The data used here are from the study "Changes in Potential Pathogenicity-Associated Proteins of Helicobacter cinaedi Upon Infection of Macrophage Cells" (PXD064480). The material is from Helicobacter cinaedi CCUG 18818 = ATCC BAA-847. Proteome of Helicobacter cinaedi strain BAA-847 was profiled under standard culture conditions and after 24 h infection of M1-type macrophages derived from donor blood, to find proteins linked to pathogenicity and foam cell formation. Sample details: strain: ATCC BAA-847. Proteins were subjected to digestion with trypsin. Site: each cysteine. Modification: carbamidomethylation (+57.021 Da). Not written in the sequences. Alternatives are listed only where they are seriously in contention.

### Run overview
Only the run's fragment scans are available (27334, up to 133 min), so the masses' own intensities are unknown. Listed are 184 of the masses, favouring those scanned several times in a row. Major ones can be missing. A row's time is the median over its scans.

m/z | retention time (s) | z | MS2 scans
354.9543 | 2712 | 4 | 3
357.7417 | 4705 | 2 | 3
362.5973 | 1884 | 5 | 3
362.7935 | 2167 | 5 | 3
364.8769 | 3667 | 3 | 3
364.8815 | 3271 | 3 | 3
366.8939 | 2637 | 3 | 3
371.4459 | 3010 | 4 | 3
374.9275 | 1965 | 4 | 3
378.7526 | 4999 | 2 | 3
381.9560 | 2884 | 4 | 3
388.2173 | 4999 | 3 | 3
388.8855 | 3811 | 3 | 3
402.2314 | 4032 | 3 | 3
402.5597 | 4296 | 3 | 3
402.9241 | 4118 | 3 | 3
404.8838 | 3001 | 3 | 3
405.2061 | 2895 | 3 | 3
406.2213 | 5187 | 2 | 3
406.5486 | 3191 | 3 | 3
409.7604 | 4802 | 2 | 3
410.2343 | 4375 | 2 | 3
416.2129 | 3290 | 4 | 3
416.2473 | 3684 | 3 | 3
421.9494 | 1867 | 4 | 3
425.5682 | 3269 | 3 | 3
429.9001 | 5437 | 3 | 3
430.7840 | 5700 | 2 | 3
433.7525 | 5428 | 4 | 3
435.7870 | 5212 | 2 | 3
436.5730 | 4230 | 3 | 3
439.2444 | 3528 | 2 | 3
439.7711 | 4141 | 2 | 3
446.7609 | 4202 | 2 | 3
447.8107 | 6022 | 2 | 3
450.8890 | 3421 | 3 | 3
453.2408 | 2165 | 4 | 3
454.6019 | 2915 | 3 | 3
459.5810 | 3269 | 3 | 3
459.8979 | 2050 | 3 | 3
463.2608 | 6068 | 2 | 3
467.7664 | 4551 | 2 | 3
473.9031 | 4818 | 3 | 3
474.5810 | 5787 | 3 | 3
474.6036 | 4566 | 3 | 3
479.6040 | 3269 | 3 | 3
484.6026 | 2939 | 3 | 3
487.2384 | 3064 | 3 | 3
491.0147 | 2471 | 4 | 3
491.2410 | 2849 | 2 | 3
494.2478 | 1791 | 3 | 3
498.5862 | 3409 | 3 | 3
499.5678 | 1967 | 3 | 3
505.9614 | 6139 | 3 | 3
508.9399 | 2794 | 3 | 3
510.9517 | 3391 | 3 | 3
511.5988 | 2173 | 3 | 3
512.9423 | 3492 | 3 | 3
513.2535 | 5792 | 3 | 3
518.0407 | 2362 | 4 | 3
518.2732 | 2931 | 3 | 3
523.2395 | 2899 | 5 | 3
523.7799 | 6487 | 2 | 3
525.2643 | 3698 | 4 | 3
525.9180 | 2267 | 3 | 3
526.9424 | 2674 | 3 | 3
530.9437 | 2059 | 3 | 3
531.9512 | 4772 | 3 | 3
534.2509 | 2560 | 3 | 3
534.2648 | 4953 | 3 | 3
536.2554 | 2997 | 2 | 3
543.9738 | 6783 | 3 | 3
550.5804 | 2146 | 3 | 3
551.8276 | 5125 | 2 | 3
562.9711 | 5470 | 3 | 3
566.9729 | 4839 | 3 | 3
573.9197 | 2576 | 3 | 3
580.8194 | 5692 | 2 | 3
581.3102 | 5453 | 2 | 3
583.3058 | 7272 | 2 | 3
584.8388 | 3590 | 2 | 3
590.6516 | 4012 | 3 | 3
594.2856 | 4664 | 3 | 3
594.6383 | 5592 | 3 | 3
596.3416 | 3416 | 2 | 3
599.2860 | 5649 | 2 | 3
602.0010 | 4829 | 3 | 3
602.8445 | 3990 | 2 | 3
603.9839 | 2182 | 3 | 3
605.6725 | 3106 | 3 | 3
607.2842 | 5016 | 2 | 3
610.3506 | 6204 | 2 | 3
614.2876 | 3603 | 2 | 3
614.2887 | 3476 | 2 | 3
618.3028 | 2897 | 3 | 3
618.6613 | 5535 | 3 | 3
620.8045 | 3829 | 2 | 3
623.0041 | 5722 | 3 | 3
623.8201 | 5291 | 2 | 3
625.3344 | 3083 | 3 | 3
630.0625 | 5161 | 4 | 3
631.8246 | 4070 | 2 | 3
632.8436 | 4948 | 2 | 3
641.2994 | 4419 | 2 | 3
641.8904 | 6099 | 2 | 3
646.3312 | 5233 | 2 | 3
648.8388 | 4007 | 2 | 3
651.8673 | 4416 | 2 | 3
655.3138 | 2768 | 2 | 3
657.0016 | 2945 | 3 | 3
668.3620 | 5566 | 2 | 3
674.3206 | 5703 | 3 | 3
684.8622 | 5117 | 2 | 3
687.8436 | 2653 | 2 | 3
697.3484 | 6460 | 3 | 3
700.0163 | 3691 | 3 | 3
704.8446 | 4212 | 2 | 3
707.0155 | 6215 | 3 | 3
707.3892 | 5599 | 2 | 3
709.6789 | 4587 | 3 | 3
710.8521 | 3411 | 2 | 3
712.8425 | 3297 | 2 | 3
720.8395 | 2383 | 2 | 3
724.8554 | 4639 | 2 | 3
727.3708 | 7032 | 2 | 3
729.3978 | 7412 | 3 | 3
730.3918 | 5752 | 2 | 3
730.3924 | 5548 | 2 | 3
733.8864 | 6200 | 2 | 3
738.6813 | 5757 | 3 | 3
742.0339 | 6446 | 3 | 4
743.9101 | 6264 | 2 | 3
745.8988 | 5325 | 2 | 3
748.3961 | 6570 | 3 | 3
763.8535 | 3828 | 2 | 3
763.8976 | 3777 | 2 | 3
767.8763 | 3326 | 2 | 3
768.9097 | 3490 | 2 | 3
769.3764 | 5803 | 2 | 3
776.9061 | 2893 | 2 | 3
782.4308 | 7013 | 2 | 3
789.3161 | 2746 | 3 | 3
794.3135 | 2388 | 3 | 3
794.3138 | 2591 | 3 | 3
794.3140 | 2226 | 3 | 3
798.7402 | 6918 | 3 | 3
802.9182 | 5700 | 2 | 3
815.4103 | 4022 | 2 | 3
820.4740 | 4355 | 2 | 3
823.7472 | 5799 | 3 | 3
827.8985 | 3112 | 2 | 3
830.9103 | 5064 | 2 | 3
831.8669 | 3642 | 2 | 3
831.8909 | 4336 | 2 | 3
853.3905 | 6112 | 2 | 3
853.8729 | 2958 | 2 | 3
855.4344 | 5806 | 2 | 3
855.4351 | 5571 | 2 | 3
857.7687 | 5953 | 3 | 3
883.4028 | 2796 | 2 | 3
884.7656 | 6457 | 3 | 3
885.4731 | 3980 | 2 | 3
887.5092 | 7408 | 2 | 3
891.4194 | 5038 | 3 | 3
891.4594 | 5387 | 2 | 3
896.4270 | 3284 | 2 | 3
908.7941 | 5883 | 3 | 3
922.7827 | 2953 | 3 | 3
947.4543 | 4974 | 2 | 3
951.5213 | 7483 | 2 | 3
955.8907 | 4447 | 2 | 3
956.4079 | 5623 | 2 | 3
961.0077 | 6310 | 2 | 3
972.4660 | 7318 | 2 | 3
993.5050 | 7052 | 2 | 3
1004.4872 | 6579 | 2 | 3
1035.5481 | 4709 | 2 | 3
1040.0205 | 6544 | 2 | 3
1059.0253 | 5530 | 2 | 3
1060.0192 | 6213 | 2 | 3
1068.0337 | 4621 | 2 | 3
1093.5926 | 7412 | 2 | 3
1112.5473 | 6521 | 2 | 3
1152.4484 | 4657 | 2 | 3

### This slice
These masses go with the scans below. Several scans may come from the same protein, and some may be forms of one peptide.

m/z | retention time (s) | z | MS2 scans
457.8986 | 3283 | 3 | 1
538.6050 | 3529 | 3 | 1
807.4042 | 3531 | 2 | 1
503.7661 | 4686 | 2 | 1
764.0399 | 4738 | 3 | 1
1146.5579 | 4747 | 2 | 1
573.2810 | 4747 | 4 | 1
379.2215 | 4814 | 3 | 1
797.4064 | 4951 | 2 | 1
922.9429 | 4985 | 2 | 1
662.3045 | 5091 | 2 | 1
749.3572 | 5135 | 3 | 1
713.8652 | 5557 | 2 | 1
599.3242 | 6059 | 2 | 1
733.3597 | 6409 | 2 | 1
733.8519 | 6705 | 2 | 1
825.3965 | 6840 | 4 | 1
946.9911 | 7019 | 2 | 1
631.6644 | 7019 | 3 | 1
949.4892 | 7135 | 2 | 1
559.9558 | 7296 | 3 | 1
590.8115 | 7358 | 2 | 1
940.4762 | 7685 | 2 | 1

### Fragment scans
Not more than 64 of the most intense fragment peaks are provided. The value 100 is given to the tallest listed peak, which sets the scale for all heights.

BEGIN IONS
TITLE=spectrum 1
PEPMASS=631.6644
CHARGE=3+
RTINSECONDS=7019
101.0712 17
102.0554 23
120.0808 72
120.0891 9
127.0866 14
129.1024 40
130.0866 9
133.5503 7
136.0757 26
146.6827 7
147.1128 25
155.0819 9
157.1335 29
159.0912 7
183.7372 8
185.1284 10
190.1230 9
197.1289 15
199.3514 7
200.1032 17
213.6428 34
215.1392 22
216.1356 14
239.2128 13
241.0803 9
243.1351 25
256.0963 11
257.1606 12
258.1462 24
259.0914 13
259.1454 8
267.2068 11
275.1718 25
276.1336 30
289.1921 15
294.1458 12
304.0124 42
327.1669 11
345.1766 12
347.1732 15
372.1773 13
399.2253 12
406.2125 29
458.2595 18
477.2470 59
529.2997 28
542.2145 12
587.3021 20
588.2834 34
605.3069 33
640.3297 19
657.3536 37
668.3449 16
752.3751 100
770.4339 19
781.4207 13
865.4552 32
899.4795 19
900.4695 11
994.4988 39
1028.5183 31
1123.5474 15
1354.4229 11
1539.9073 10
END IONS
Peaks accounted for: Imm-Q (101.0712) | Imm-E (102.0554) | Imm-F (120.0808) | y1-H2O (129.1024) | y1-NH3 (130.0866) | y1 (147.1128) | internal LA-CO (157.1335) | internal LA (185.1284) | internal AQ (200.1032) | internal EL-CO (215.1392) | b2 (216.1356) | internal EE-H2O (241.0803) | internal EL (243.1351) | y2-H2O (257.1606) | y2-NH3 (258.1462) | internal EE (259.0914) | y2 (275.1718) | internal FQ (276.1336) | b3-H2O (327.1669) | b3 (345.1766) | internal FQA (347.1732) | internal LEE (372.1773) | y3 (406.2125) | b4 (458.2595) | y4 (477.2470) | b5 (529.2997) | y5-NH3 (588.2834) | y5 (605.3069) | b6-NH3 (640.3297) | b6 (657.3536) | y6 (752.3751) | b7 (770.4339) | y7 (865.4552) | b8 (899.4795) | y8 (994.4988) | b9 (1028.5183) | y9 (1123.5474)
Peptide call: SKELAQLEEIFQAMQK
Probability: 0.99
Other candidates: n/a
Protein: DUF262 domain-containing protein (HCBAA847_0288, A0AAI8ML04)

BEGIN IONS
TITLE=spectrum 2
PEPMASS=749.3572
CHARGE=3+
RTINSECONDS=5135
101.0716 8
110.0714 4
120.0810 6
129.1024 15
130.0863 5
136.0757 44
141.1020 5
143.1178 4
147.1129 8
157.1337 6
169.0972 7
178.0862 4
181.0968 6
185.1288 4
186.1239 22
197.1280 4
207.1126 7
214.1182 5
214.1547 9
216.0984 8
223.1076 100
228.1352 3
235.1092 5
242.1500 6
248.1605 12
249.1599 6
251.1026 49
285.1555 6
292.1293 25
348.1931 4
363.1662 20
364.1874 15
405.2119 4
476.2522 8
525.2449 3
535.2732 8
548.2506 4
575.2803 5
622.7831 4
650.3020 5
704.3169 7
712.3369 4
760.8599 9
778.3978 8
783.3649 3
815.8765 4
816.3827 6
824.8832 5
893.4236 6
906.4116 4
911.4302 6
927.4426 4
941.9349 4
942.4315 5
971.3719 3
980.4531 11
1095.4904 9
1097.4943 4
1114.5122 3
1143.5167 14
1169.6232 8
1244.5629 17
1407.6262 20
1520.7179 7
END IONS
Peaks accounted for: Imm-Q (101.0716) | y1-H2O (129.1024) | y1-NH3 (130.0863) | Imm-Y (136.0757) | y1 (147.1129) | internal LA-CO (157.1337) | internal LA (185.1288) | internal AY-CO (207.1126) | internal QI-CO (214.1547) | a2 (223.1076) | internal AY (235.1092) | internal QI (242.1500) | y2 (248.1605) | b2 (251.1026) | internal YQ (292.1293) | internal YLA (348.1931) | internal AYQ (363.1662) | b3 (364.1874) | internal YQI (405.2119) | internal LAYQ (476.2522) | y5 (535.2732) | y11++ (622.7831) | y6 (650.3020) | y12++ (704.3169) | y13++ (760.8599) | y7 (778.3978) | y14-H2O++ (815.8765) | y14-NH3++ (816.3827) | y14++ (824.8832) | y8 (893.4236) | y15++ (906.4116) | y16++ (941.9349) | y16++ iso1 (942.4315) | y9 (980.4531) | y10 (1143.5167) | y11 (1244.5629) | y12 (1407.6262) | y13 (1520.7179)
Peptide call: SYLAYQIYTYSDKDSAETK
Probability: 0.99
Other candidates: n/a
Protein: DUF262 domain-containing protein (HCBAA847_0288, A0AAI8ML04)

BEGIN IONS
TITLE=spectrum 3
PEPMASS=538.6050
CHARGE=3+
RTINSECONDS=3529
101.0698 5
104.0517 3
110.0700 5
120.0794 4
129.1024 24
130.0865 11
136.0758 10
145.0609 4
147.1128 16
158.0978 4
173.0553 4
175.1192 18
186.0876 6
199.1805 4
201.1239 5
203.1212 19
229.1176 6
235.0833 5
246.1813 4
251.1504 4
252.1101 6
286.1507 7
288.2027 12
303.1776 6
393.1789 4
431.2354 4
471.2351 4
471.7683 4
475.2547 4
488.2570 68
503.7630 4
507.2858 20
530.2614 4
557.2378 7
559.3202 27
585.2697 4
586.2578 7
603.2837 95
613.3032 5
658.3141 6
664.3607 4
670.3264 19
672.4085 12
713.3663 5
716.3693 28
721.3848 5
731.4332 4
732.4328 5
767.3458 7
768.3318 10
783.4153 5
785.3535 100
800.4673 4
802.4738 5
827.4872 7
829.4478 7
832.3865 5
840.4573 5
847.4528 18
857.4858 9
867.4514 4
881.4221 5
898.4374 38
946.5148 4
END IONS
Peaks accounted for: Imm-Q (101.0698) | a2 (145.0609) | b2 (173.0553) | y1 (175.1192) | internal GQ (186.0876) | internal LD-CO (201.1239) | internal LD (229.1176) | y2-NH3 (286.1507) | y2 (303.1776) | b7++ (393.1789) | y3 (431.2354) | y4-NH3 (471.2351) | y4 (488.2570) | b5 (557.2378) | y5-H2O (585.2697) | y5-NH3 (586.2578) | y5 (603.2837) | y11++ (664.3607) | b6 (670.3264) | y6 (716.3693) | y12++ (721.3848) | b7-H2O (767.3458) | b7-NH3 (768.3318) | b7 (785.3535) | y7 (829.4478) | b8 (898.4374)
Peptide call: DGNNRLDIIDGQQR
Probability: 0.99
Other candidates: n/a
Protein: DUF262 domain-containing protein (HCBAA847_0288, A0AAI8ML04)

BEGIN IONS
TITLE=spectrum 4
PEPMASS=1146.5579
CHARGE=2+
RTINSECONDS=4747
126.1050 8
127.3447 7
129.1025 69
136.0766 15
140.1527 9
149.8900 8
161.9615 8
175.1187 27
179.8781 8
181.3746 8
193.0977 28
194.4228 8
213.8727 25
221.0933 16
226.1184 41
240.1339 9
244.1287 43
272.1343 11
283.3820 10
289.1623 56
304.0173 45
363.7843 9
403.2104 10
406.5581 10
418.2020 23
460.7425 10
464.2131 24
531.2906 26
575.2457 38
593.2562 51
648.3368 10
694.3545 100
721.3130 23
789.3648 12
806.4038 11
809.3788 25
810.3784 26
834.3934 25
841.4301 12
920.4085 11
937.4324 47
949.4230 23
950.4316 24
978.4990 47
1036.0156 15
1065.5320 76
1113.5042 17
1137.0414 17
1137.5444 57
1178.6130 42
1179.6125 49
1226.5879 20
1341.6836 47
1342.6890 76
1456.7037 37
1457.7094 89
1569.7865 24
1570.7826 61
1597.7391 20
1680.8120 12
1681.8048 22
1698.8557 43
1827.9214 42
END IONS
Peaks accounted for: Imm-Y (136.0766) | y1 (175.1187) | a2 (193.0977) | b2 (221.0933) | internal DK (244.1287) | y2-NH3 (272.1343) | y2 (289.1623) | y3 (418.2020) | b4 (464.2131) | y4 (531.2906) | b5-H2O (575.2457) | b5 (593.2562) | y5 (694.3545) | b6 (721.3130) | a7 (806.4038) | y6 (809.3788) | y6 iso1 (810.3784) | b7 (834.3934) | y7-NH3 (920.4085) | y7 (937.4324) | b8 (949.4230) | b8 iso1 (950.4316) | y8 (1065.5320) | precursor-NH3++ (1137.0414) | precursor-NH3++ iso1 (1137.5444) | y9 (1178.6130) | y9 iso1 (1179.6125) | y10 (1341.6836) | y10 iso1 (1342.6890) | y11 (1456.7037) | y11 iso1 (1457.7094) | y12 (1569.7865) | y12 iso1 (1570.7826) | y13-NH3 (1680.8120) | y13-NH3 iso1 (1681.8048)
Peptide call: GYDKEQLDYIKQDYLENR via the M+2 peak
Probability: 0.99
Other candidates: n/a
Protein: DUF262 domain-containing protein (HCBAA847_0288, A0AAI8ML04)

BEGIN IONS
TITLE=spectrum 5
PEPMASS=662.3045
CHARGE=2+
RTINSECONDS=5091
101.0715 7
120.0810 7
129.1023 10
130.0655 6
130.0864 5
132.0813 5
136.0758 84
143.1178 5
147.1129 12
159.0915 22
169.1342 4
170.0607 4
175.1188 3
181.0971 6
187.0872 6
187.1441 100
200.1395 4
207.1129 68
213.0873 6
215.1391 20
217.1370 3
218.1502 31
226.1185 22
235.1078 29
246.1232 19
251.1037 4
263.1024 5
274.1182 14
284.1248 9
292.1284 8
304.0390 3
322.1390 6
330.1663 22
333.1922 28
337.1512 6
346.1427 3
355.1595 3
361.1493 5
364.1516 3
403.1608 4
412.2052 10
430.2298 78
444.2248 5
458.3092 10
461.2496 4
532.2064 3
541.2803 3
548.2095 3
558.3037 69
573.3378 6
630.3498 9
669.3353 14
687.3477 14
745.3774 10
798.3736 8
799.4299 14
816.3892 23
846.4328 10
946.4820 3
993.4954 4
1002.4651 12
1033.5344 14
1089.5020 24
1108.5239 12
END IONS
Peaks accounted for: Imm-Q (101.0715) | y1-H2O (129.1023) | y1-NH3 (130.0864) | Imm-Y (136.0758) | y1 (147.1129) | Imm-W (159.0915) | a2 (207.1129) | internal PQ (226.1185) | b2 (235.1078) | internal SW-CO (246.1232) | internal YS (251.1037) | internal SW (274.1182) | b3 (322.1390) | y2 (333.1922) | internal EPQ-H2O (337.1512) | internal EPQ (355.1595) | internal SWE (403.1608) | y3-NH3 (444.2248) | y3 (461.2496) | internal SWEE (532.2064) | y4-NH3 (541.2803) | y4 (558.3037) | y5-H2O (669.3353) | y5 (687.3477) | y6-H2O (798.3736) | y6 (816.3892) | y7 (1002.4651) | y8 (1089.5020)
Peptide call: AYSWEEPQWK
Probability: 0.99
Other candidates: n/a
Protein: DUF262 domain-containing protein (HCBAA847_0288, A0AAI8ML04)

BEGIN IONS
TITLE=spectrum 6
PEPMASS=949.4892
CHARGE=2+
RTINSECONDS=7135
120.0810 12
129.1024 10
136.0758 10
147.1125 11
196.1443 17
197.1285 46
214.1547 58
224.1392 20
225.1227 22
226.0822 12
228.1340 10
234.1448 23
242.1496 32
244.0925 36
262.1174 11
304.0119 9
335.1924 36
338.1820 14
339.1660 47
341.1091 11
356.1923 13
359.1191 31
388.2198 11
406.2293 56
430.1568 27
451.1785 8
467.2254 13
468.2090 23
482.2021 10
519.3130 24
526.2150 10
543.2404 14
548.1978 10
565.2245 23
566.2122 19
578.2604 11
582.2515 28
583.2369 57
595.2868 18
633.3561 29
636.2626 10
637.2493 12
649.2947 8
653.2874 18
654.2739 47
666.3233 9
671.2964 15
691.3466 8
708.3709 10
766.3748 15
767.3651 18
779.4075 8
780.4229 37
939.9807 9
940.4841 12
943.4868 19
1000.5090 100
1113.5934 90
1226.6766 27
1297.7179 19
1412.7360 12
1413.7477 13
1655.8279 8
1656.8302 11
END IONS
Peaks accounted for: Imm-F (120.0810) | y1-H2O (129.1024) | Imm-Y (136.0758) | y1 (147.1125) | a2 (214.1547) | b2-H2O (224.1392) | b2-NH3 (225.1227) | internal NE-H2O (226.0822) | internal LN (228.1340) | y2 (234.1448) | b2 (242.1496) | internal NE (244.0925) | internal FN (262.1174) | y3 (335.1924) | b3-H2O (338.1820) | b3-NH3 (339.1660) | internal NED-H2O (341.1091) | b3 (356.1923) | internal NED (359.1191) | y4-H2O (388.2198) | y4 (406.2293) | internal NEDA (430.1568) | b4-H2O (467.2254) | b4-NH3 (468.2090) | internal GYFN (482.2021) | y5 (519.3130) | b5-H2O (582.2515) | b5-NH3 (583.2369) | y6 (633.3561) | b6-H2O (653.2874) | b6-NH3 (654.2739) | b6 (671.2964) | b7-H2O (766.3748) | y7 (780.4229) | precursor-H2O++ (939.9807) | precursor-H2O++ iso1 (940.4841) | y8 (943.4868) | y9 (1000.5090) | y10 (1113.5934) | y11 (1226.6766) | y12 (1297.7179) | y13 (1412.7360) | y13 iso1 (1413.7477) | y15 (1655.8279) | y15 iso1 (1656.8302)
Peptide call: QLNEDAILGYFNIATSK via the M+1 peak
Probability: 0.99
Other candidates: n/a
Protein: DUF262 domain-containing protein (HCBAA847_0288, A0AAI8ML04)

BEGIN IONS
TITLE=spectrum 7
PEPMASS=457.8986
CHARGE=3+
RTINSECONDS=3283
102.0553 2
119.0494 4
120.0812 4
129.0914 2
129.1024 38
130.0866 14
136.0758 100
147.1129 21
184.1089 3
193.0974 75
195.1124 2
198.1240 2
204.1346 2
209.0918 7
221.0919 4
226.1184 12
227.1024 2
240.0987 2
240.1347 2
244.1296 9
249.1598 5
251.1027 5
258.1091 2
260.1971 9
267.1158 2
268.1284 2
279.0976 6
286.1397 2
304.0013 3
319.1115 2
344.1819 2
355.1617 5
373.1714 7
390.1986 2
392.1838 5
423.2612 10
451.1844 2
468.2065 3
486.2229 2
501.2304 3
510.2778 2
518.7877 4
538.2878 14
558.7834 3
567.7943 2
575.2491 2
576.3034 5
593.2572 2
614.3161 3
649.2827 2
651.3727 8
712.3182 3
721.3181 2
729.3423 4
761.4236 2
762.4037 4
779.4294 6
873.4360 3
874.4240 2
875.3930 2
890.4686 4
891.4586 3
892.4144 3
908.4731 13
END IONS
Peaks accounted for: Imm-E (102.0553) | y1-H2O (129.1024) | y1-NH3 (130.0866) | Imm-Y (136.0758) | y1 (147.1129) | a2 (193.0974) | b2 (221.0919) | internal EQ-H2O (240.0987) | internal DK (244.1296) | internal YD-CO (251.1027) | internal EQ (258.1091) | y2 (260.1971) | internal YD (279.0976) | internal DKE-H2O (355.1617) | internal DKE (373.1714) | internal LDY (392.1838) | y3 (423.2612) | internal EQLD (486.2229) | internal DKEQ (501.2304) | y8-NH3++ (510.2778) | y8++ (518.7877) | y4 (538.2878) | b5-H2O (575.2491) | y9++ (576.3034) | b5 (593.2572) | y5 (651.3727) | b6 (721.3181) | y6-H2O (761.4236) | y6-NH3 (762.4037) | y6 (779.4294) | y7-H2O (890.4686) | y7 (908.4731)
Peptide call: GYDKEQLDYIK
Probability: 0.99
Other candidates: n/a
Protein: DUF262 domain-containing protein (HCBAA847_0288, A0AAI8ML04)

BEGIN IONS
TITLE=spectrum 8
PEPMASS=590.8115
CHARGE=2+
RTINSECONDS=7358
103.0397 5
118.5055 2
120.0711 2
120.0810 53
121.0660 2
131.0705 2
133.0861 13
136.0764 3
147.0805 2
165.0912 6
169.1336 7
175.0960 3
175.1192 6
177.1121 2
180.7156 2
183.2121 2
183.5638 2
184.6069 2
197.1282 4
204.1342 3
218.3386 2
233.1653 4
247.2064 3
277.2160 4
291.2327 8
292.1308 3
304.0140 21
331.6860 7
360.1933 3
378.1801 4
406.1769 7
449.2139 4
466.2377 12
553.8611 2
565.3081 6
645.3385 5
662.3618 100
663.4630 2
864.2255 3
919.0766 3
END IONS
Peaks accounted for: Imm-F (120.0810) | Imm-Y (136.0764) | internal PV-CO (169.1336) | y1 (175.1192) | internal PV (197.1282) | internal YQ (292.1308) | y5++ (331.6860) | internal PVY (360.1933) | a3 (378.1801) | b3 (406.1769) | y3-NH3 (449.2139) | y3 (466.2377) | y4 (565.3081) | y5-NH3 (645.3385) | y5 (662.3618)
Peptide call: (-17.03)-QFFIPVYQR
Probability: 0.99
Other candidates: n/a
Protein: DUF262 domain-containing protein (HCBAA847_0288, A0AAI8ML04)

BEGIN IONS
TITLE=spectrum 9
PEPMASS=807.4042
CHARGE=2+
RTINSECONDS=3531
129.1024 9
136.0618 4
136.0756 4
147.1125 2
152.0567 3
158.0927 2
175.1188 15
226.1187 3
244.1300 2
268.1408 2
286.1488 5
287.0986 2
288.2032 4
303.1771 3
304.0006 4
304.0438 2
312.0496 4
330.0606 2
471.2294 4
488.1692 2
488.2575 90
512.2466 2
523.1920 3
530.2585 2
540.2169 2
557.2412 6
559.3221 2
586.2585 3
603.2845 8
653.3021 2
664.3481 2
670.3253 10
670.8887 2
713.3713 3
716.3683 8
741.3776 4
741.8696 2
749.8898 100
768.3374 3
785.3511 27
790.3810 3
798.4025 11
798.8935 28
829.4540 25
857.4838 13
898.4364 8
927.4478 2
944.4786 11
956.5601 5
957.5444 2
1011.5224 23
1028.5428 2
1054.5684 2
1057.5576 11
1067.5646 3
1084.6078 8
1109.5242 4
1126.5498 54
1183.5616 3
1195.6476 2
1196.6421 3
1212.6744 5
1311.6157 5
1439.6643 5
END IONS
The same neutral mass as scan 3, in a different charge state and at about the same time. The peaks in common include scan 3's b7, b8, y1, y2, y4, y5, y6 and y7.
Peaks accounted for: y1-NH3 (158.0927) | y1 (175.1188) | y2-NH3 (286.1488) | b3 (287.0986) | y2 (303.1771) | y4-NH3 (471.2294) | y4 (488.2575) | b5-NH3 (540.2169) | b5 (557.2412) | y5-NH3 (586.2585) | y5 (603.2845) | b6-NH3 (653.3021) | b6 (670.3253) | y6 (716.3683) | y13-NH3++ (741.3776) | y13++ (749.8898) | b7 (785.3511) | precursor-H2O++ (798.4025) | precursor-NH3++ (798.8935) | y7 (829.4540) | b8 (898.4364) | y8-NH3 (927.4478) | y8 (944.4786) | b9 (1011.5224) | y9 (1057.5576) | b10-NH3 (1109.5242) | b10 (1126.5498) | b11 (1183.5616) | y10-H2O (1195.6476) | y10-NH3 (1196.6421) | b12 (1311.6157)
Peptide call: DGNNRLDIIDGQQR
Probability: 0.99
Other candidates: n/a
Protein: DUF262 domain-containing protein (HCBAA847_0288, A0AAI8ML04)
Likely interfering peptide: GTDKQQVGQIAAEIR (2+), giving y2 (288.2032) | b5 (530.2585) | y5 (559.3221) | y8 (857.4838) | y10 (1084.6078) | y11 (1212.6744)

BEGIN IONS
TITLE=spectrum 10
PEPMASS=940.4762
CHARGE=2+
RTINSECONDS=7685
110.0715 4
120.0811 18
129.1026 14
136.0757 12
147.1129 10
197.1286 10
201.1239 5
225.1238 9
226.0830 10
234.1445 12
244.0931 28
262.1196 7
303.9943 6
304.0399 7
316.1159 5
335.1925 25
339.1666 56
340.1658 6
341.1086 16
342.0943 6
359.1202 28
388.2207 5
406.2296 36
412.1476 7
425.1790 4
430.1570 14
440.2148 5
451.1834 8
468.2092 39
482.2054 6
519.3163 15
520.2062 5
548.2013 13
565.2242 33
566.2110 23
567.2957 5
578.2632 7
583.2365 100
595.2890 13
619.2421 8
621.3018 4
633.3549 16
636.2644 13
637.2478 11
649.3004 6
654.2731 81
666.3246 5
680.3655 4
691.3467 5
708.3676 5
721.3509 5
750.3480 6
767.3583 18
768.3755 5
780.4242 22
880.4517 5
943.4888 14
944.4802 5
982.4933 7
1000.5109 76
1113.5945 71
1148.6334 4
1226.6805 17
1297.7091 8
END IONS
Peaks accounted for: Imm-F (120.0811) | y1-H2O (129.1026) | Imm-Y (136.0757) | y1 (147.1129) | a2 (197.1286) | b2 (225.1238) | internal NE-H2O (226.0830) | y2 (234.1445) | internal NE (244.0931) | internal FN (262.1196) | internal EDA (316.1159) | y3 (335.1925) | b3 (339.1666) | internal NED-H2O (341.1086) | internal NED (359.1202) | y4-H2O (388.2207) | y4 (406.2296) | internal YFN (425.1790) | internal NEDA (430.1570) | a4 (440.2148) | b4-NH3 (451.1834) | b4 (468.2092) | internal GYFN (482.2054) | y5 (519.3163) | b5-H2O (565.2242) | b5-NH3 (566.2110) | b5 (583.2365) | y6 (633.3549) | b6-H2O (636.2644) | b6-NH3 (637.2478) | b6 (654.2731) | b7 (767.3583) | y7 (780.4242) | y8 (943.4888) | y9-H2O (982.4933) | y9 (1000.5109) | y10 (1113.5945) | y11 (1226.6805) | y12 (1297.7091)
Peptide call: (-17.03)-QLNEDAILGYFNIATSK
Probability: 0.99
Other candidates: n/a
Protein: DUF262 domain-containing protein (HCBAA847_0288, A0AAI8ML04)

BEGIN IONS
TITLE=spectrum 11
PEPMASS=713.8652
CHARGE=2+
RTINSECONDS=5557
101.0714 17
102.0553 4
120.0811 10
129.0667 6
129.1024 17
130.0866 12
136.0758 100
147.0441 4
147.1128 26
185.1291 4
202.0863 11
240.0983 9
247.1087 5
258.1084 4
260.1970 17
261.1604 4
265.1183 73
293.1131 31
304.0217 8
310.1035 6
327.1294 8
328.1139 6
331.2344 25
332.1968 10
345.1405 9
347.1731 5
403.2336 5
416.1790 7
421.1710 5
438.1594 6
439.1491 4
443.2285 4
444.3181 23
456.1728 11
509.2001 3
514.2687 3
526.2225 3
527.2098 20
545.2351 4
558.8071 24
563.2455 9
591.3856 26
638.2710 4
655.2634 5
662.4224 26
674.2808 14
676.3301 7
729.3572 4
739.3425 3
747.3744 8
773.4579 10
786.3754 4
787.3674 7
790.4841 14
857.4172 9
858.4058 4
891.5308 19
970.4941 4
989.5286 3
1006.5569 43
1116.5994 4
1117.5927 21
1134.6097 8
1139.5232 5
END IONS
Peaks accounted for: no ion series assigned
Peptide call: not identified

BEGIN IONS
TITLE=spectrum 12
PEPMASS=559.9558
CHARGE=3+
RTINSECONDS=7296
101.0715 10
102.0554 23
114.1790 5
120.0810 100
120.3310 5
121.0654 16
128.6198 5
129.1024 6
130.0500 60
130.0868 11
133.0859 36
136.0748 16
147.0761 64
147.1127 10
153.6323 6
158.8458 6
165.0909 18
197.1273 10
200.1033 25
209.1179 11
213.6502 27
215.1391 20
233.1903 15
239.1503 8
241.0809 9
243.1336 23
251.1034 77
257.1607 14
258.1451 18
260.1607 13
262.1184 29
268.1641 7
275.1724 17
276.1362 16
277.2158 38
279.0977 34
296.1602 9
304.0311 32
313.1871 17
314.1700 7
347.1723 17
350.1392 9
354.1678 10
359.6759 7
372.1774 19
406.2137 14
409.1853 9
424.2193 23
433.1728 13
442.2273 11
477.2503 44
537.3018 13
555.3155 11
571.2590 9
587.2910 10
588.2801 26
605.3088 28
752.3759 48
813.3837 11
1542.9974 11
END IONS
Compared with scan 1, this peptide measures about 215.13 Da lighter. Shared peaks include scan 1's y1, y2, y3, y4, y5 and y6. Moved by the same mass: that scan's b4 to 243.1336 (b2 here), b5 to 314.1700 (b3 here), b6 to 442.2273 (b4 here), b7 to 555.3155 (b5 here), b9 to 813.3837 (b7 here).
Peaks accounted for: Imm-Q (101.0715) | a1 (102.0554) | Imm-F (120.0810) | y1-H2O (129.1024) | y1-NH3 (130.0868) | y1 (147.1127) | a2 (215.1391) | b2 (243.1336) | y2-H2O (257.1607) | y2-NH3 (258.1451) | y2 (275.1724) | b3-H2O (296.1602) | internal LAQ (313.1871) | b3 (314.1700) | internal FQA (347.1723) | internal LEE-H2O (354.1678) | internal LEE (372.1774) | y3 (406.2137) | b4-H2O (424.2193) | b4 (442.2273) | y4 (477.2503) | b5-H2O (537.3018) | b5 (555.3155) | y5-NH3 (588.2801) | y5 (605.3088) | y6 (752.3759) | b7 (813.3837)
Peptide call: ELAQLEEIFQAMQK
Probability: 0.99
Other candidates: n/a
Protein: DUF262 domain-containing protein (HCBAA847_0288, A0AAI8ML04)

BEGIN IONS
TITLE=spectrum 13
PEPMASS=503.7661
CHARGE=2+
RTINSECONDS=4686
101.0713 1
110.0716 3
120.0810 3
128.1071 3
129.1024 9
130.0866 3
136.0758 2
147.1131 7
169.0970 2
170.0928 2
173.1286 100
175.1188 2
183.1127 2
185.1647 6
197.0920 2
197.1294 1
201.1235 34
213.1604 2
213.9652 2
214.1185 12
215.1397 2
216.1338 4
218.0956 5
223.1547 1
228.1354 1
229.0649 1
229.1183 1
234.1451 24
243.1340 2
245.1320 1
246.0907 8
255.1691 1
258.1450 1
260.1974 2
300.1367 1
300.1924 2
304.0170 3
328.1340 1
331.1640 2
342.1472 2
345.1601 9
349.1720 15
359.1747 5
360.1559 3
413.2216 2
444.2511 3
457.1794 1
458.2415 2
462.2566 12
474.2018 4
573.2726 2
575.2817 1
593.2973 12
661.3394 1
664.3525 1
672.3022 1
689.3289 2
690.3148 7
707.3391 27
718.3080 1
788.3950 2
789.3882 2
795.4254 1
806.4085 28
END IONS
Peaks accounted for: y1-H2O (129.1024) | y1-NH3 (130.0866) | y1 (147.1131) | a2 (173.1286) | b2-H2O (183.1127) | internal LV-CO (185.1647) | b2 (201.1235) | internal LV (213.1604) | internal VN (214.1185) | y2-H2O (216.1338) | internal NM-CO (218.0956) | internal LD (229.1183) | y2 (234.1451) | internal ML (245.1320) | internal NM (246.0907) | b3 (300.1924) | y3-H2O (331.1640) | internal VNM (345.1601) | y3 (349.1720) | internal NML (359.1747) | internal LVNM (458.2415) | y4 (462.2566) | internal NMLD (474.2018) | y5-H2O (575.2817) | y5 (593.2973) | y6-H2O (689.3289) | y6-NH3 (690.3148) | y6 (707.3391) | y7-H2O (788.3950) | y7-NH3 (789.3882) | y7 (806.4085)
Peptide call: SLVNMLDSK
Probability: 0.99
Other candidates: n/a
Protein: DUF262 domain-containing protein (HCBAA847_0288, A0AAI8ML04)

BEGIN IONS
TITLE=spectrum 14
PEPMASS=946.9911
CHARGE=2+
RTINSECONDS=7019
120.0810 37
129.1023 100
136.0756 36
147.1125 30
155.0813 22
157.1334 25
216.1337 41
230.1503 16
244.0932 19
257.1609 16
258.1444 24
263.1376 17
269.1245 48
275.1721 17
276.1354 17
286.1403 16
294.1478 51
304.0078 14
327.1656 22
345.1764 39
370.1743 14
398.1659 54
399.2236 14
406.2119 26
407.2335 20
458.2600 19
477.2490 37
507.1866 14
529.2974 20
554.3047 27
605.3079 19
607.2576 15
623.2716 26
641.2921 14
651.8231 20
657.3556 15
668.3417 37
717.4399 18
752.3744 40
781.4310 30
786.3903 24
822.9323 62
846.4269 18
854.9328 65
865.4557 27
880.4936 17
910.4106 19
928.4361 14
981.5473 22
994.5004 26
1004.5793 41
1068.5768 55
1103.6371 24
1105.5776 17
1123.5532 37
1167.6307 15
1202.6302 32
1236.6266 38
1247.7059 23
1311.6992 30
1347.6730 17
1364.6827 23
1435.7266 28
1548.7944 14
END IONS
Same neutral mass as scan 1, in a different charge state and at about the same time. Recurring here: scan 1's y2, y3, y4, y5, y6, y7, y8 and y9.
Peaks accounted for: Imm-F (120.0810) | y1-H2O (129.1023) | y1 (147.1125) | b2 (216.1337) | y2-H2O (257.1609) | y2-NH3 (258.1444) | y2 (275.1721) | b3-H2O (327.1656) | b3 (345.1764) | y3 (406.2119) | b4 (458.2600) | y4 (477.2490) | b5 (529.2974) | y5 (605.3079) | b6 (657.3556) | y6 (752.3744) | y7 (865.4557) | y8 (994.5004) | y9 (1123.5532) | y10 (1236.6266) | y11 (1364.6827) | y12 (1435.7266) | y13 (1548.7944)
Peptide call: SKELAQLEEIFQAMQK
Probability: 0.99
Other candidates: n/a
Protein: DUF262 domain-containing protein (HCBAA847_0288, A0AAI8ML04)

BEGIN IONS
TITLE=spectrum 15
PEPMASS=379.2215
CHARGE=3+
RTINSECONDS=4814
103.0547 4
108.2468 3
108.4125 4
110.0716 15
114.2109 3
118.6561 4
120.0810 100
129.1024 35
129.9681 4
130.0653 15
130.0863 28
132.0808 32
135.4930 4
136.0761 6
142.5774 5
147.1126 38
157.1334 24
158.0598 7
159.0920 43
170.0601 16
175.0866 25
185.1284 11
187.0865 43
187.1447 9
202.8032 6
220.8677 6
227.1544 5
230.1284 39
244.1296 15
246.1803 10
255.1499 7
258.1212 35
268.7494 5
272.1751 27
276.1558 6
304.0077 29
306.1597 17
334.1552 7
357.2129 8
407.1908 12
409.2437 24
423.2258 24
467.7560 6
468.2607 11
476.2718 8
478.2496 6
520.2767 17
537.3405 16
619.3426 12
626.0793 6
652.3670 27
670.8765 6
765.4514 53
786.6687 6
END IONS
Peaks accounted for: y1-H2O (129.1024) | y1-NH3 (130.0863) | Imm-Y (136.0761) | y1 (147.1126) | a2 (157.1334) | Imm-W (159.0920) | b2 (185.1284) | y2 (246.1803) | internal IDK (357.2129) | internal DKY (407.1908) | y3 (409.2437) | y7-NH3++ (467.7560) | y7++ (476.2718) | internal IDKY (520.2767) | y4 (537.3405) | y5 (652.3670) | y6 (765.4514)
Peptide call: LAWIDKYVK
Probability: 0.99
Other candidates: n/a
Protein: DUF262 domain-containing protein (HCBAA847_0288, A0AAI8ML04)

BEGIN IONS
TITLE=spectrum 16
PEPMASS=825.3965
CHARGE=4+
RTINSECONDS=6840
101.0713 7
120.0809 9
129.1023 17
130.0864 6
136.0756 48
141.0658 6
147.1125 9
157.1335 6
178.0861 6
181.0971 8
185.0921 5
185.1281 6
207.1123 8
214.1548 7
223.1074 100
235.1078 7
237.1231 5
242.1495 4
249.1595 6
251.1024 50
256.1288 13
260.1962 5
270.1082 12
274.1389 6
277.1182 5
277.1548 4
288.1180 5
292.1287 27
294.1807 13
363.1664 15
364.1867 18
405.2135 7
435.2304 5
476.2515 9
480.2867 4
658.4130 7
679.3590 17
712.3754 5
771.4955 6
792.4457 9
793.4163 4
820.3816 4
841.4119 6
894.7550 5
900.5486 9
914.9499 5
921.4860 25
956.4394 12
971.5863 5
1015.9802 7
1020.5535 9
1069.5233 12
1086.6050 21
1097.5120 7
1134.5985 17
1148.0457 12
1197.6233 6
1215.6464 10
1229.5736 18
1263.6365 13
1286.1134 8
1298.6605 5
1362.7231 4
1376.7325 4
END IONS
Peaks accounted for: Imm-Q (101.0713) | Imm-F (120.0809) | y1-H2O (129.1023) | y1-NH3 (130.0864) | Imm-Y (136.0756) | y1 (147.1125) | internal LA-CO (157.1335) | internal LA (185.1281) | internal AY-CO (207.1123) | internal QI-CO (214.1548) | a2 (223.1074) | internal AY (235.1078) | internal QI (242.1495) | b2 (251.1024) | internal SAE-H2O (270.1082) | y2-NH3 (277.1548) | internal SAE (288.1180) | internal YQ (292.1287) | y2 (294.1807) | internal AYQ (363.1664) | b3 (364.1867) | internal YQI (405.2135) | b4 (435.2304) | internal LAYQ (476.2515) | y4 (480.2867) | y6 (712.3754) | precursor-H2O++++ (820.3816) | y7 (841.4119) | y16++ (914.9499) | y8 (956.4394) | y18++ (1015.9802) | y9 (1069.5233) | y19++ (1097.5120) | y20++ (1148.0457) | y10 (1197.6233) | y21++ (1229.5736) | y22++ (1286.1134) | y11 (1298.6605)
Peptide call: SYLAYQIYTYSDKDSAETKLDEMTSVFK via the M+2 peak
Probability: 0.99
Other candidates: n/a
Protein: DUF262 domain-containing protein (HCBAA847_0288, A0AAI8ML04)

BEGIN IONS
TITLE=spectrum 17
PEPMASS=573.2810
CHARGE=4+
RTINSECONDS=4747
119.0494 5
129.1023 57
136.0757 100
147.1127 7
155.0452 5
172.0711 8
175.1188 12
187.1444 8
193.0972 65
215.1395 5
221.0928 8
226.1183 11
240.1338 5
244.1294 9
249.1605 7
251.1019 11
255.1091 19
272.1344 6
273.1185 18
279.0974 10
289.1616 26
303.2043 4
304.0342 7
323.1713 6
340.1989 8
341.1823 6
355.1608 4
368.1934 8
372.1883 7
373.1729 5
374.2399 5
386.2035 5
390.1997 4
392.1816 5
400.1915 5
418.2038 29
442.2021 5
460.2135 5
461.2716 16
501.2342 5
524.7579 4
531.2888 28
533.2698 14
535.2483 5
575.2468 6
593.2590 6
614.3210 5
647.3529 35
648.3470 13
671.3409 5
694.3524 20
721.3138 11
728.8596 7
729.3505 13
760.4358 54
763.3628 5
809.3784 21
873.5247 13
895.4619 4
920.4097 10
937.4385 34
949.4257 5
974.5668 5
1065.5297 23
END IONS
Against scan 7, this peptide measures about 918.42 Da heavier. Shared peaks include that scan's b2, b5 and b6. Shifted by that mass: that scan's y1 to 1065.5297 (y8 here).
Peaks accounted for: Imm-Y (136.0757) | y1 (175.1188) | a2 (193.0972) | b2 (221.0928) | internal DK (244.1294) | internal YD-CO (251.1019) | y2-NH3 (272.1344) | internal YD (279.0974) | y2 (289.1616) | internal DKE-H2O (355.1608) | internal KQD (372.1883) | internal DKE (373.1729) | internal LDY (392.1816) | y3-H2O (400.1915) | y3 (418.2038) | y7-H2O++ (460.2135) | y8-NH3++ (524.7579) | y4 (531.2888) | y8++ (533.2698) | internal KQDY (535.2483) | b5-H2O (575.2468) | b5 (593.2590) | y10++ (671.3409) | y5 (694.3524) | b6 (721.3138) | y11++ (728.8596) | y6 (809.3784) | y7-NH3 (920.4097) | y7 (937.4385) | b8 (949.4257) | y8 (1065.5297)
Peptide call: GYDKEQLDYIKQDYLENR
Probability: 0.99
Other candidates: n/a
Protein: DUF262 domain-containing protein (HCBAA847_0288, A0AAI8ML04)
Likely interfering peptide: GNTILWSAGVK (2+), giving y1 (147.1127) | b2 (172.0711) | b3 (273.1185) | y3 (303.2043) | y4 (374.2399) | b4 (386.2035) | y5 (461.2716) | y6 (647.3529) | y7 (760.4358) | y8 (873.5247) | y9 (974.5668)

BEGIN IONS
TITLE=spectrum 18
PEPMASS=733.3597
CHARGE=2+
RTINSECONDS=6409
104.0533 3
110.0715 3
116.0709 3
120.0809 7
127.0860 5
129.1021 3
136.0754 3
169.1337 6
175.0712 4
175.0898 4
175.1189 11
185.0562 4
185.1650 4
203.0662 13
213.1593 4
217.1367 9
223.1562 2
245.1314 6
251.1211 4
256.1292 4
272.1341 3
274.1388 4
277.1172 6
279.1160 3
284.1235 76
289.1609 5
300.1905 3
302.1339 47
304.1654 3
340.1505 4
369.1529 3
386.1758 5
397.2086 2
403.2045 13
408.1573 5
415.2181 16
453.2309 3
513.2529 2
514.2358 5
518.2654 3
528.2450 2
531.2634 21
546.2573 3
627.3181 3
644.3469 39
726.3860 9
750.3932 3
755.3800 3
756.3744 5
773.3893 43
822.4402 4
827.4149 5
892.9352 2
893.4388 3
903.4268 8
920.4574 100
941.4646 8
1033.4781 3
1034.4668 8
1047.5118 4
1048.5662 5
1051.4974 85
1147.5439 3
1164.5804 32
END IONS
Peaks accounted for: Imm-M (104.0533) | Imm-F (120.0809) | a2 (175.0712) | y1 (175.1189) | b2-H2O (185.0562) | internal VL-CO (185.1650) | b2 (203.0662) | internal VL (213.1593) | internal LM-CO (217.1367) | internal LM (245.1314) | internal MF-CO (251.1211) | y2-NH3 (272.1341) | a3 (274.1388) | internal FE (277.1172) | internal MF (279.1160) | b3-H2O (284.1235) | y2 (289.1609) | internal SVL (300.1905) | b3 (302.1339) | y3-NH3 (386.1758) | b4-H2O (397.2086) | y3 (403.2045) | internal MFE (408.1573) | b4 (415.2181) | y4-H2O (513.2529) | y4-NH3 (514.2358) | a5 (518.2654) | b5-H2O (528.2450) | y4 (531.2634) | b5 (546.2573) | y5-NH3 (627.3181) | y5 (644.3469) | y6-H2O (755.3800) | y6 (773.3893) | y7-NH3 (903.4268) | y7 (920.4574) | y8-H2O (1033.4781) | y8-NH3 (1034.4668) | y8 (1051.4974) | y9 (1164.5804)
Peptide call: DSVLMFELQNNR
Probability: 0.99
Other candidates: n/a
Protein: DUF262 domain-containing protein (HCBAA847_0288, A0AAI8ML04)

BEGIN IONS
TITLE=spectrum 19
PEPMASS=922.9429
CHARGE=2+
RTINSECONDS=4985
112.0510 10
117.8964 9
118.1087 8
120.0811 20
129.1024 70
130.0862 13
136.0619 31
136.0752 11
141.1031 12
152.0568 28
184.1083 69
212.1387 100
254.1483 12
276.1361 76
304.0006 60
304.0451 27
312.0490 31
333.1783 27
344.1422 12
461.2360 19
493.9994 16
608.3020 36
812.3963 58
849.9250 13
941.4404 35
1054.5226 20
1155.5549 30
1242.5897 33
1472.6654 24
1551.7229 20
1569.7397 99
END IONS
Peaks accounted for: Imm-F (120.0811) | y1-H2O (129.1024) | y1-NH3 (130.0862) | b2-CH4SO (212.1387) | b2 (276.1361) | y3 (333.1783) | y4 (461.2360) | y5 (608.3020) | y7 (812.3963) | y8 (941.4404) | y9 (1054.5226) | y10 (1155.5549) | y11 (1242.5897) | y13 (1472.6654) | b14-H2O (1551.7229) | b14 (1569.7397)
Peptide call: M(+15.99)KPTESTLEGFFQGEK
Probability: 0.99
Other candidates: n/a
Protein: DUF262 domain-containing protein (HCBAA847_0288, A0AAI8ML04)

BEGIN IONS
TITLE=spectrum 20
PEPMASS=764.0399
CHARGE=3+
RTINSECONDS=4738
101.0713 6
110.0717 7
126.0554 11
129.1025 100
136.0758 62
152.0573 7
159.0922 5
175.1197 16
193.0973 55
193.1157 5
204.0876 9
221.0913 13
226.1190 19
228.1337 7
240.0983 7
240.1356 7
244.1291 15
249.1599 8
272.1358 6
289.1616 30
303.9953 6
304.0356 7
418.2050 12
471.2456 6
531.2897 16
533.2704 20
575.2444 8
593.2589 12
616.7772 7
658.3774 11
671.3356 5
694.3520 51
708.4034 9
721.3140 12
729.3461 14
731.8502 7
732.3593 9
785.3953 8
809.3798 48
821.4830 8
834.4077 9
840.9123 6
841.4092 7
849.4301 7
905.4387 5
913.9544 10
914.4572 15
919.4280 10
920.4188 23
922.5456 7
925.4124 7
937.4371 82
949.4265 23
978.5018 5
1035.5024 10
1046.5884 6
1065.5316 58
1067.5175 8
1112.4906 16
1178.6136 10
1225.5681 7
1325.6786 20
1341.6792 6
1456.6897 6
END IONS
The same neutral mass as scan 17, in a different charge state and at about the same time. Shared peaks include scan 17's y3, y4, y5, y6, y7, y8, y8++ and y10++.
Peaks accounted for: Imm-Q (101.0713) | Imm-Y (136.0758) | y1 (175.1197) | a2 (193.0973) | b2 (221.0913) | internal DK (244.1291) | y2-NH3 (272.1358) | y2 (289.1616) | y3 (418.2050) | y4 (531.2897) | y8++ (533.2704) | b5-H2O (575.2444) | b5 (593.2589) | y10++ (671.3356) | y5 (694.3520) | b6 (721.3140) | b12-H2O++ (732.3593) | y12++ (785.3953) | y6 (809.3798) | b7 (834.4077) | y13-NH3++ (840.9123) | y13-NH3++ iso1 (841.4092) | y13++ (849.4301) | y14-NH3++ (905.4387) | y14++ (913.9544) | y14++ iso1 (914.4572) | y7-H2O (919.4280) | y7-NH3 (920.4188) | y7 (937.4371) | b8 (949.4265) | y16++ (1035.5024) | y8 (1065.5316) | b9 (1112.4906) | y9 (1178.6136) | b10 (1225.5681) | y10 (1341.6792) | y11 (1456.6897)
Peptide call: GYDKEQLDYIKQDYLENR
Probability: 0.99
Other candidates: n/a
Protein: DUF262 domain-containing protein (HCBAA847_0288, A0AAI8ML04)

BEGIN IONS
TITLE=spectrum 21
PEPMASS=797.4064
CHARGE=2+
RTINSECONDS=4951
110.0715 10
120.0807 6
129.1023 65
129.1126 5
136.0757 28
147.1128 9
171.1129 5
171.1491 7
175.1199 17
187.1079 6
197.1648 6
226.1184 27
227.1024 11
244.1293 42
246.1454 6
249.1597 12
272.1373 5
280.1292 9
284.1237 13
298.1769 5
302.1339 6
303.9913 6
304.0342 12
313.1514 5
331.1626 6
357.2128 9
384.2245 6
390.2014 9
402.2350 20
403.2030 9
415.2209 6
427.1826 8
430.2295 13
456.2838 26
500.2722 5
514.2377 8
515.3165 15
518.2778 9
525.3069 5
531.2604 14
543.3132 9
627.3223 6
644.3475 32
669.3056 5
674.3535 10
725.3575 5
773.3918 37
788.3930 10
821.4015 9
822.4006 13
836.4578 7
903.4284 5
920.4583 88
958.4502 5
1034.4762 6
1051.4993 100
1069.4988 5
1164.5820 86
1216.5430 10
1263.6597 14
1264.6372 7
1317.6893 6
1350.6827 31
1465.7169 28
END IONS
Against scan 18, this peptide measures about 128.09 Da heavier. Recurring here: that scan's y1, y3, y4, y5, y6, y7, y8 and y9. Moved by the same mass: scan 18's b2 to 331.1626 (b3 here), b3 to 430.2295 (b4 here), b4 to 543.3132 (b5 here), b5 to 674.3535 (b6 here).
Peaks accounted for: Imm-F (120.0807) | Imm-R (129.1126) | y1 (175.1199) | internal SV (187.1079) | b2-H2O (226.1184) | b2-NH3 (227.1024) | b2 (244.1293) | y2-NH3 (272.1373) | internal DSV-H2O (284.1237) | internal DSV (302.1339) | b3-H2O (313.1514) | b3 (331.1626) | internal FEL (390.2014) | a4 (402.2350) | y3 (403.2030) | internal DSVL (415.2209) | b4 (430.2295) | y4-NH3 (514.2377) | a5 (515.3165) | b5-H2O (525.3069) | y4 (531.2604) | b5 (543.3132) | y5-NH3 (627.3223) | y5 (644.3475) | b6 (674.3535) | y6 (773.3918) | y7-NH3 (903.4284) | y7 (920.4583) | y8-NH3 (1034.4762) | y8 (1051.4993) | y9 (1164.5820) | y10 (1263.6597) | y11 (1350.6827) | y12 (1465.7169)
Peptide call: KDSVLMFELQNNR
Probability: 0.99
Other candidates: n/a
Protein: DUF262 domain-containing protein (HCBAA847_0288, A0AAI8ML04)

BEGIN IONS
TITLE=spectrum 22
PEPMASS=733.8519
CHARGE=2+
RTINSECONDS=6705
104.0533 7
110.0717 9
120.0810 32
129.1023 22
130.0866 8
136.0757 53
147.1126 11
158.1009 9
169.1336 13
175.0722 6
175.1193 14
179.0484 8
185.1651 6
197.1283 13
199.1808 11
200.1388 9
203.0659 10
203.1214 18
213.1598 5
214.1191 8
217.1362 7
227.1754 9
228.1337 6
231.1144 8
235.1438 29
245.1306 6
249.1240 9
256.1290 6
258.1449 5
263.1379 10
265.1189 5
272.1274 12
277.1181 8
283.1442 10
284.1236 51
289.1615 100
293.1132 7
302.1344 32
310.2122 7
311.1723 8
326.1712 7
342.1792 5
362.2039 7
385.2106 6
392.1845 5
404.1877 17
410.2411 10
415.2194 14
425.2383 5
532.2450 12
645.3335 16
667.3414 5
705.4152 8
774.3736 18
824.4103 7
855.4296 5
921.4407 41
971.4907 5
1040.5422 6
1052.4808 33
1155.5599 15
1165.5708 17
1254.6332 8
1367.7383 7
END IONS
Relative to scan 18, this peptide measures about 0.98 Da heavier. Recurring here: scan 18's b2, b3, b4, y1 and y2. Shifted by that mass: that scan's y3 to 404.1877, y4 to 532.2450, y5 to 645.3335, y6 to 774.3736, y7 to 921.4407.
Peaks accounted for: Imm-M (104.0533) | Imm-F (120.0810) | a2 (175.0722) | y1 (175.1193) | internal VL-CO (185.1651) | b2 (203.0659) | internal VL (213.1598) | internal LM-CO (217.1362) | internal LM (245.1306) | internal FE-CO (249.1240) | internal FE (277.1181) | b3-H2O (284.1236) | y2 (289.1615) | b3 (302.1344) | y3 (404.1877) | b4 (415.2194) | y4 (532.2450) | y5 (645.3335) | y6 (774.3736) | y7 (921.4407) | y8 (1052.4808) | y9 (1165.5708)
Peptide call: DSVLMFELQN(+0.98)NR
Probability: 0.95
Other candidates: n/a
Protein: DUF262 domain-containing protein (HCBAA847_0288, A0AAI8ML04)

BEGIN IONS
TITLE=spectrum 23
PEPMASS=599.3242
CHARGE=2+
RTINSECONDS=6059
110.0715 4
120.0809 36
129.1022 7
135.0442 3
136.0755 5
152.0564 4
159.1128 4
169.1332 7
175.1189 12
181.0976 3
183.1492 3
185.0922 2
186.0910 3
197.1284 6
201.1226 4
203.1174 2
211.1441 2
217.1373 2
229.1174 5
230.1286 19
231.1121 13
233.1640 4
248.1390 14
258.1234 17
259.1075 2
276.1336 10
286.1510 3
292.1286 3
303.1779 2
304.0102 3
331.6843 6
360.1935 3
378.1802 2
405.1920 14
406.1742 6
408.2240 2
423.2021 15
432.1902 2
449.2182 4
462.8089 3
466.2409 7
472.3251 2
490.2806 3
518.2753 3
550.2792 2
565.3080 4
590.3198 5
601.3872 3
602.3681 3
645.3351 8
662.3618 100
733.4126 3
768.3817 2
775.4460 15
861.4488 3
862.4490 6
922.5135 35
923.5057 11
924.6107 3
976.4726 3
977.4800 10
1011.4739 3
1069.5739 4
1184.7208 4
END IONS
Relative to scan 8, this peptide measures about 17.03 Da heavier. Shared peaks include scan 8's y1, y3, y4, y5 and y5++. Moved by the same mass: scan 8's b3 to 423.2021.
Peaks accounted for: Imm-F (120.0809) | Imm-Y (136.0755) | internal PV-CO (169.1332) | y1 (175.1189) | internal IP-CO (183.1492) | internal PV (197.1284) | internal IP (211.1441) | a2 (248.1390) | b2-H2O (258.1234) | b2-NH3 (259.1075) | b2 (276.1336) | y2-NH3 (286.1510) | internal YQ (292.1286) | y2 (303.1779) | y5++ (331.6843) | internal PVY (360.1935) | b3-H2O (405.1920) | b3-NH3 (406.1742) | b3 (423.2021) | y3-NH3 (449.2182) | y3 (466.2409) | b4-H2O (518.2753) | y4 (565.3080) | precursor-H2O++ (590.3198) | y5-NH3 (645.3351) | y5 (662.3618) | y6 (775.4460) | y7 (922.5135) | y8 (1069.5739)
Peptide call: QFFIPVYQR
Probability: 0.99
Other candidates: n/a
Protein: DUF262 domain-containing protein (HCBAA847_0288, A0AAI8ML04)

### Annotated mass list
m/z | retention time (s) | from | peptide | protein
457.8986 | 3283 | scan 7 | GYDKEQLDYIK | DUF262 domain-containing protein (A0AAI8ML04)
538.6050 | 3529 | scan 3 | DGNNRLDIIDGQQR | DUF262 domain-containing protein (A0AAI8ML04)
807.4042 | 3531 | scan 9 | DGNNRLDIIDGQQR | DUF262 domain-containing protein (A0AAI8ML04)
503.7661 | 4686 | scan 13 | SLVNMLDSK | DUF262 domain-containing protein (A0AAI8ML04)
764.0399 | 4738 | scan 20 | GYDKEQLDYIKQDYLENR | DUF262 domain-containing protein (A0AAI8ML04)
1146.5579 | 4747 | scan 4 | GYDKEQLDYIKQDYLENR via the M+2 peak | DUF262 domain-containing protein (A0AAI8ML04)
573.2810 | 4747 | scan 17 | GYDKEQLDYIKQDYLENR | DUF262 domain-containing protein (A0AAI8ML04)
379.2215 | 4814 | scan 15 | LAWIDKYVK | DUF262 domain-containing protein (A0AAI8ML04)
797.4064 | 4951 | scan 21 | KDSVLMFELQNNR | DUF262 domain-containing protein (A0AAI8ML04)
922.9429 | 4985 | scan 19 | M(+15.99)KPTESTLEGFFQGEK | DUF262 domain-containing protein (A0AAI8ML04)
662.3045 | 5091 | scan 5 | AYSWEEPQWK | DUF262 domain-containing protein (A0AAI8ML04)
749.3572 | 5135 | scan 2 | SYLAYQIYTYSDKDSAETK | DUF262 domain-containing protein (A0AAI8ML04)
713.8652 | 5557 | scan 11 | unlabelled | -
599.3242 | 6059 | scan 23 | QFFIPVYQR | DUF262 domain-containing protein (A0AAI8ML04)
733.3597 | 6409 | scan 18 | DSVLMFELQNNR | DUF262 domain-containing protein (A0AAI8ML04)
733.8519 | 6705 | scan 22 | DSVLMFELQN(+0.98)NR | DUF262 domain-containing protein (A0AAI8ML04)
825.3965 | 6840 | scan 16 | SYLAYQIYTYSDKDSAETKLDEMTSVFK via the M+2 peak | DUF262 domain-containing protein (A0AAI8ML04)
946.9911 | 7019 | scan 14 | SKELAQLEEIFQAMQK | DUF262 domain-containing protein (A0AAI8ML04)
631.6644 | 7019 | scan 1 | SKELAQLEEIFQAMQK | DUF262 domain-containing protein (A0AAI8ML04)
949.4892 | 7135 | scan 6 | QLNEDAILGYFNIATSK via the M+1 peak | DUF262 domain-containing protein (A0AAI8ML04)
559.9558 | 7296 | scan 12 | ELAQLEEIFQAMQK | DUF262 domain-containing protein (A0AAI8ML04)
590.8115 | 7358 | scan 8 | (-17.03)-QFFIPVYQR | DUF262 domain-containing protein (A0AAI8ML04)
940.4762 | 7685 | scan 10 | (-17.03)-QLNEDAILGYFNIATSK | DUF262 domain-containing protein (A0AAI8ML04)

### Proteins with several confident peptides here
- Scans 1, 2, 3, 4, 5, 6, 7, 8, 9, 10, 12, 13, 14, 15, 16, 17, 18, 19, 20, 21, 22 and 23: 15 peptides of DUF262 domain-containing protein (HCBAA847_0288, A0AAI8ML04). These scans cover residues 1-35, 61-74, 84-110, 160-175, 187-199, 211-238, 249-265 and 293-301 of its 563 residues.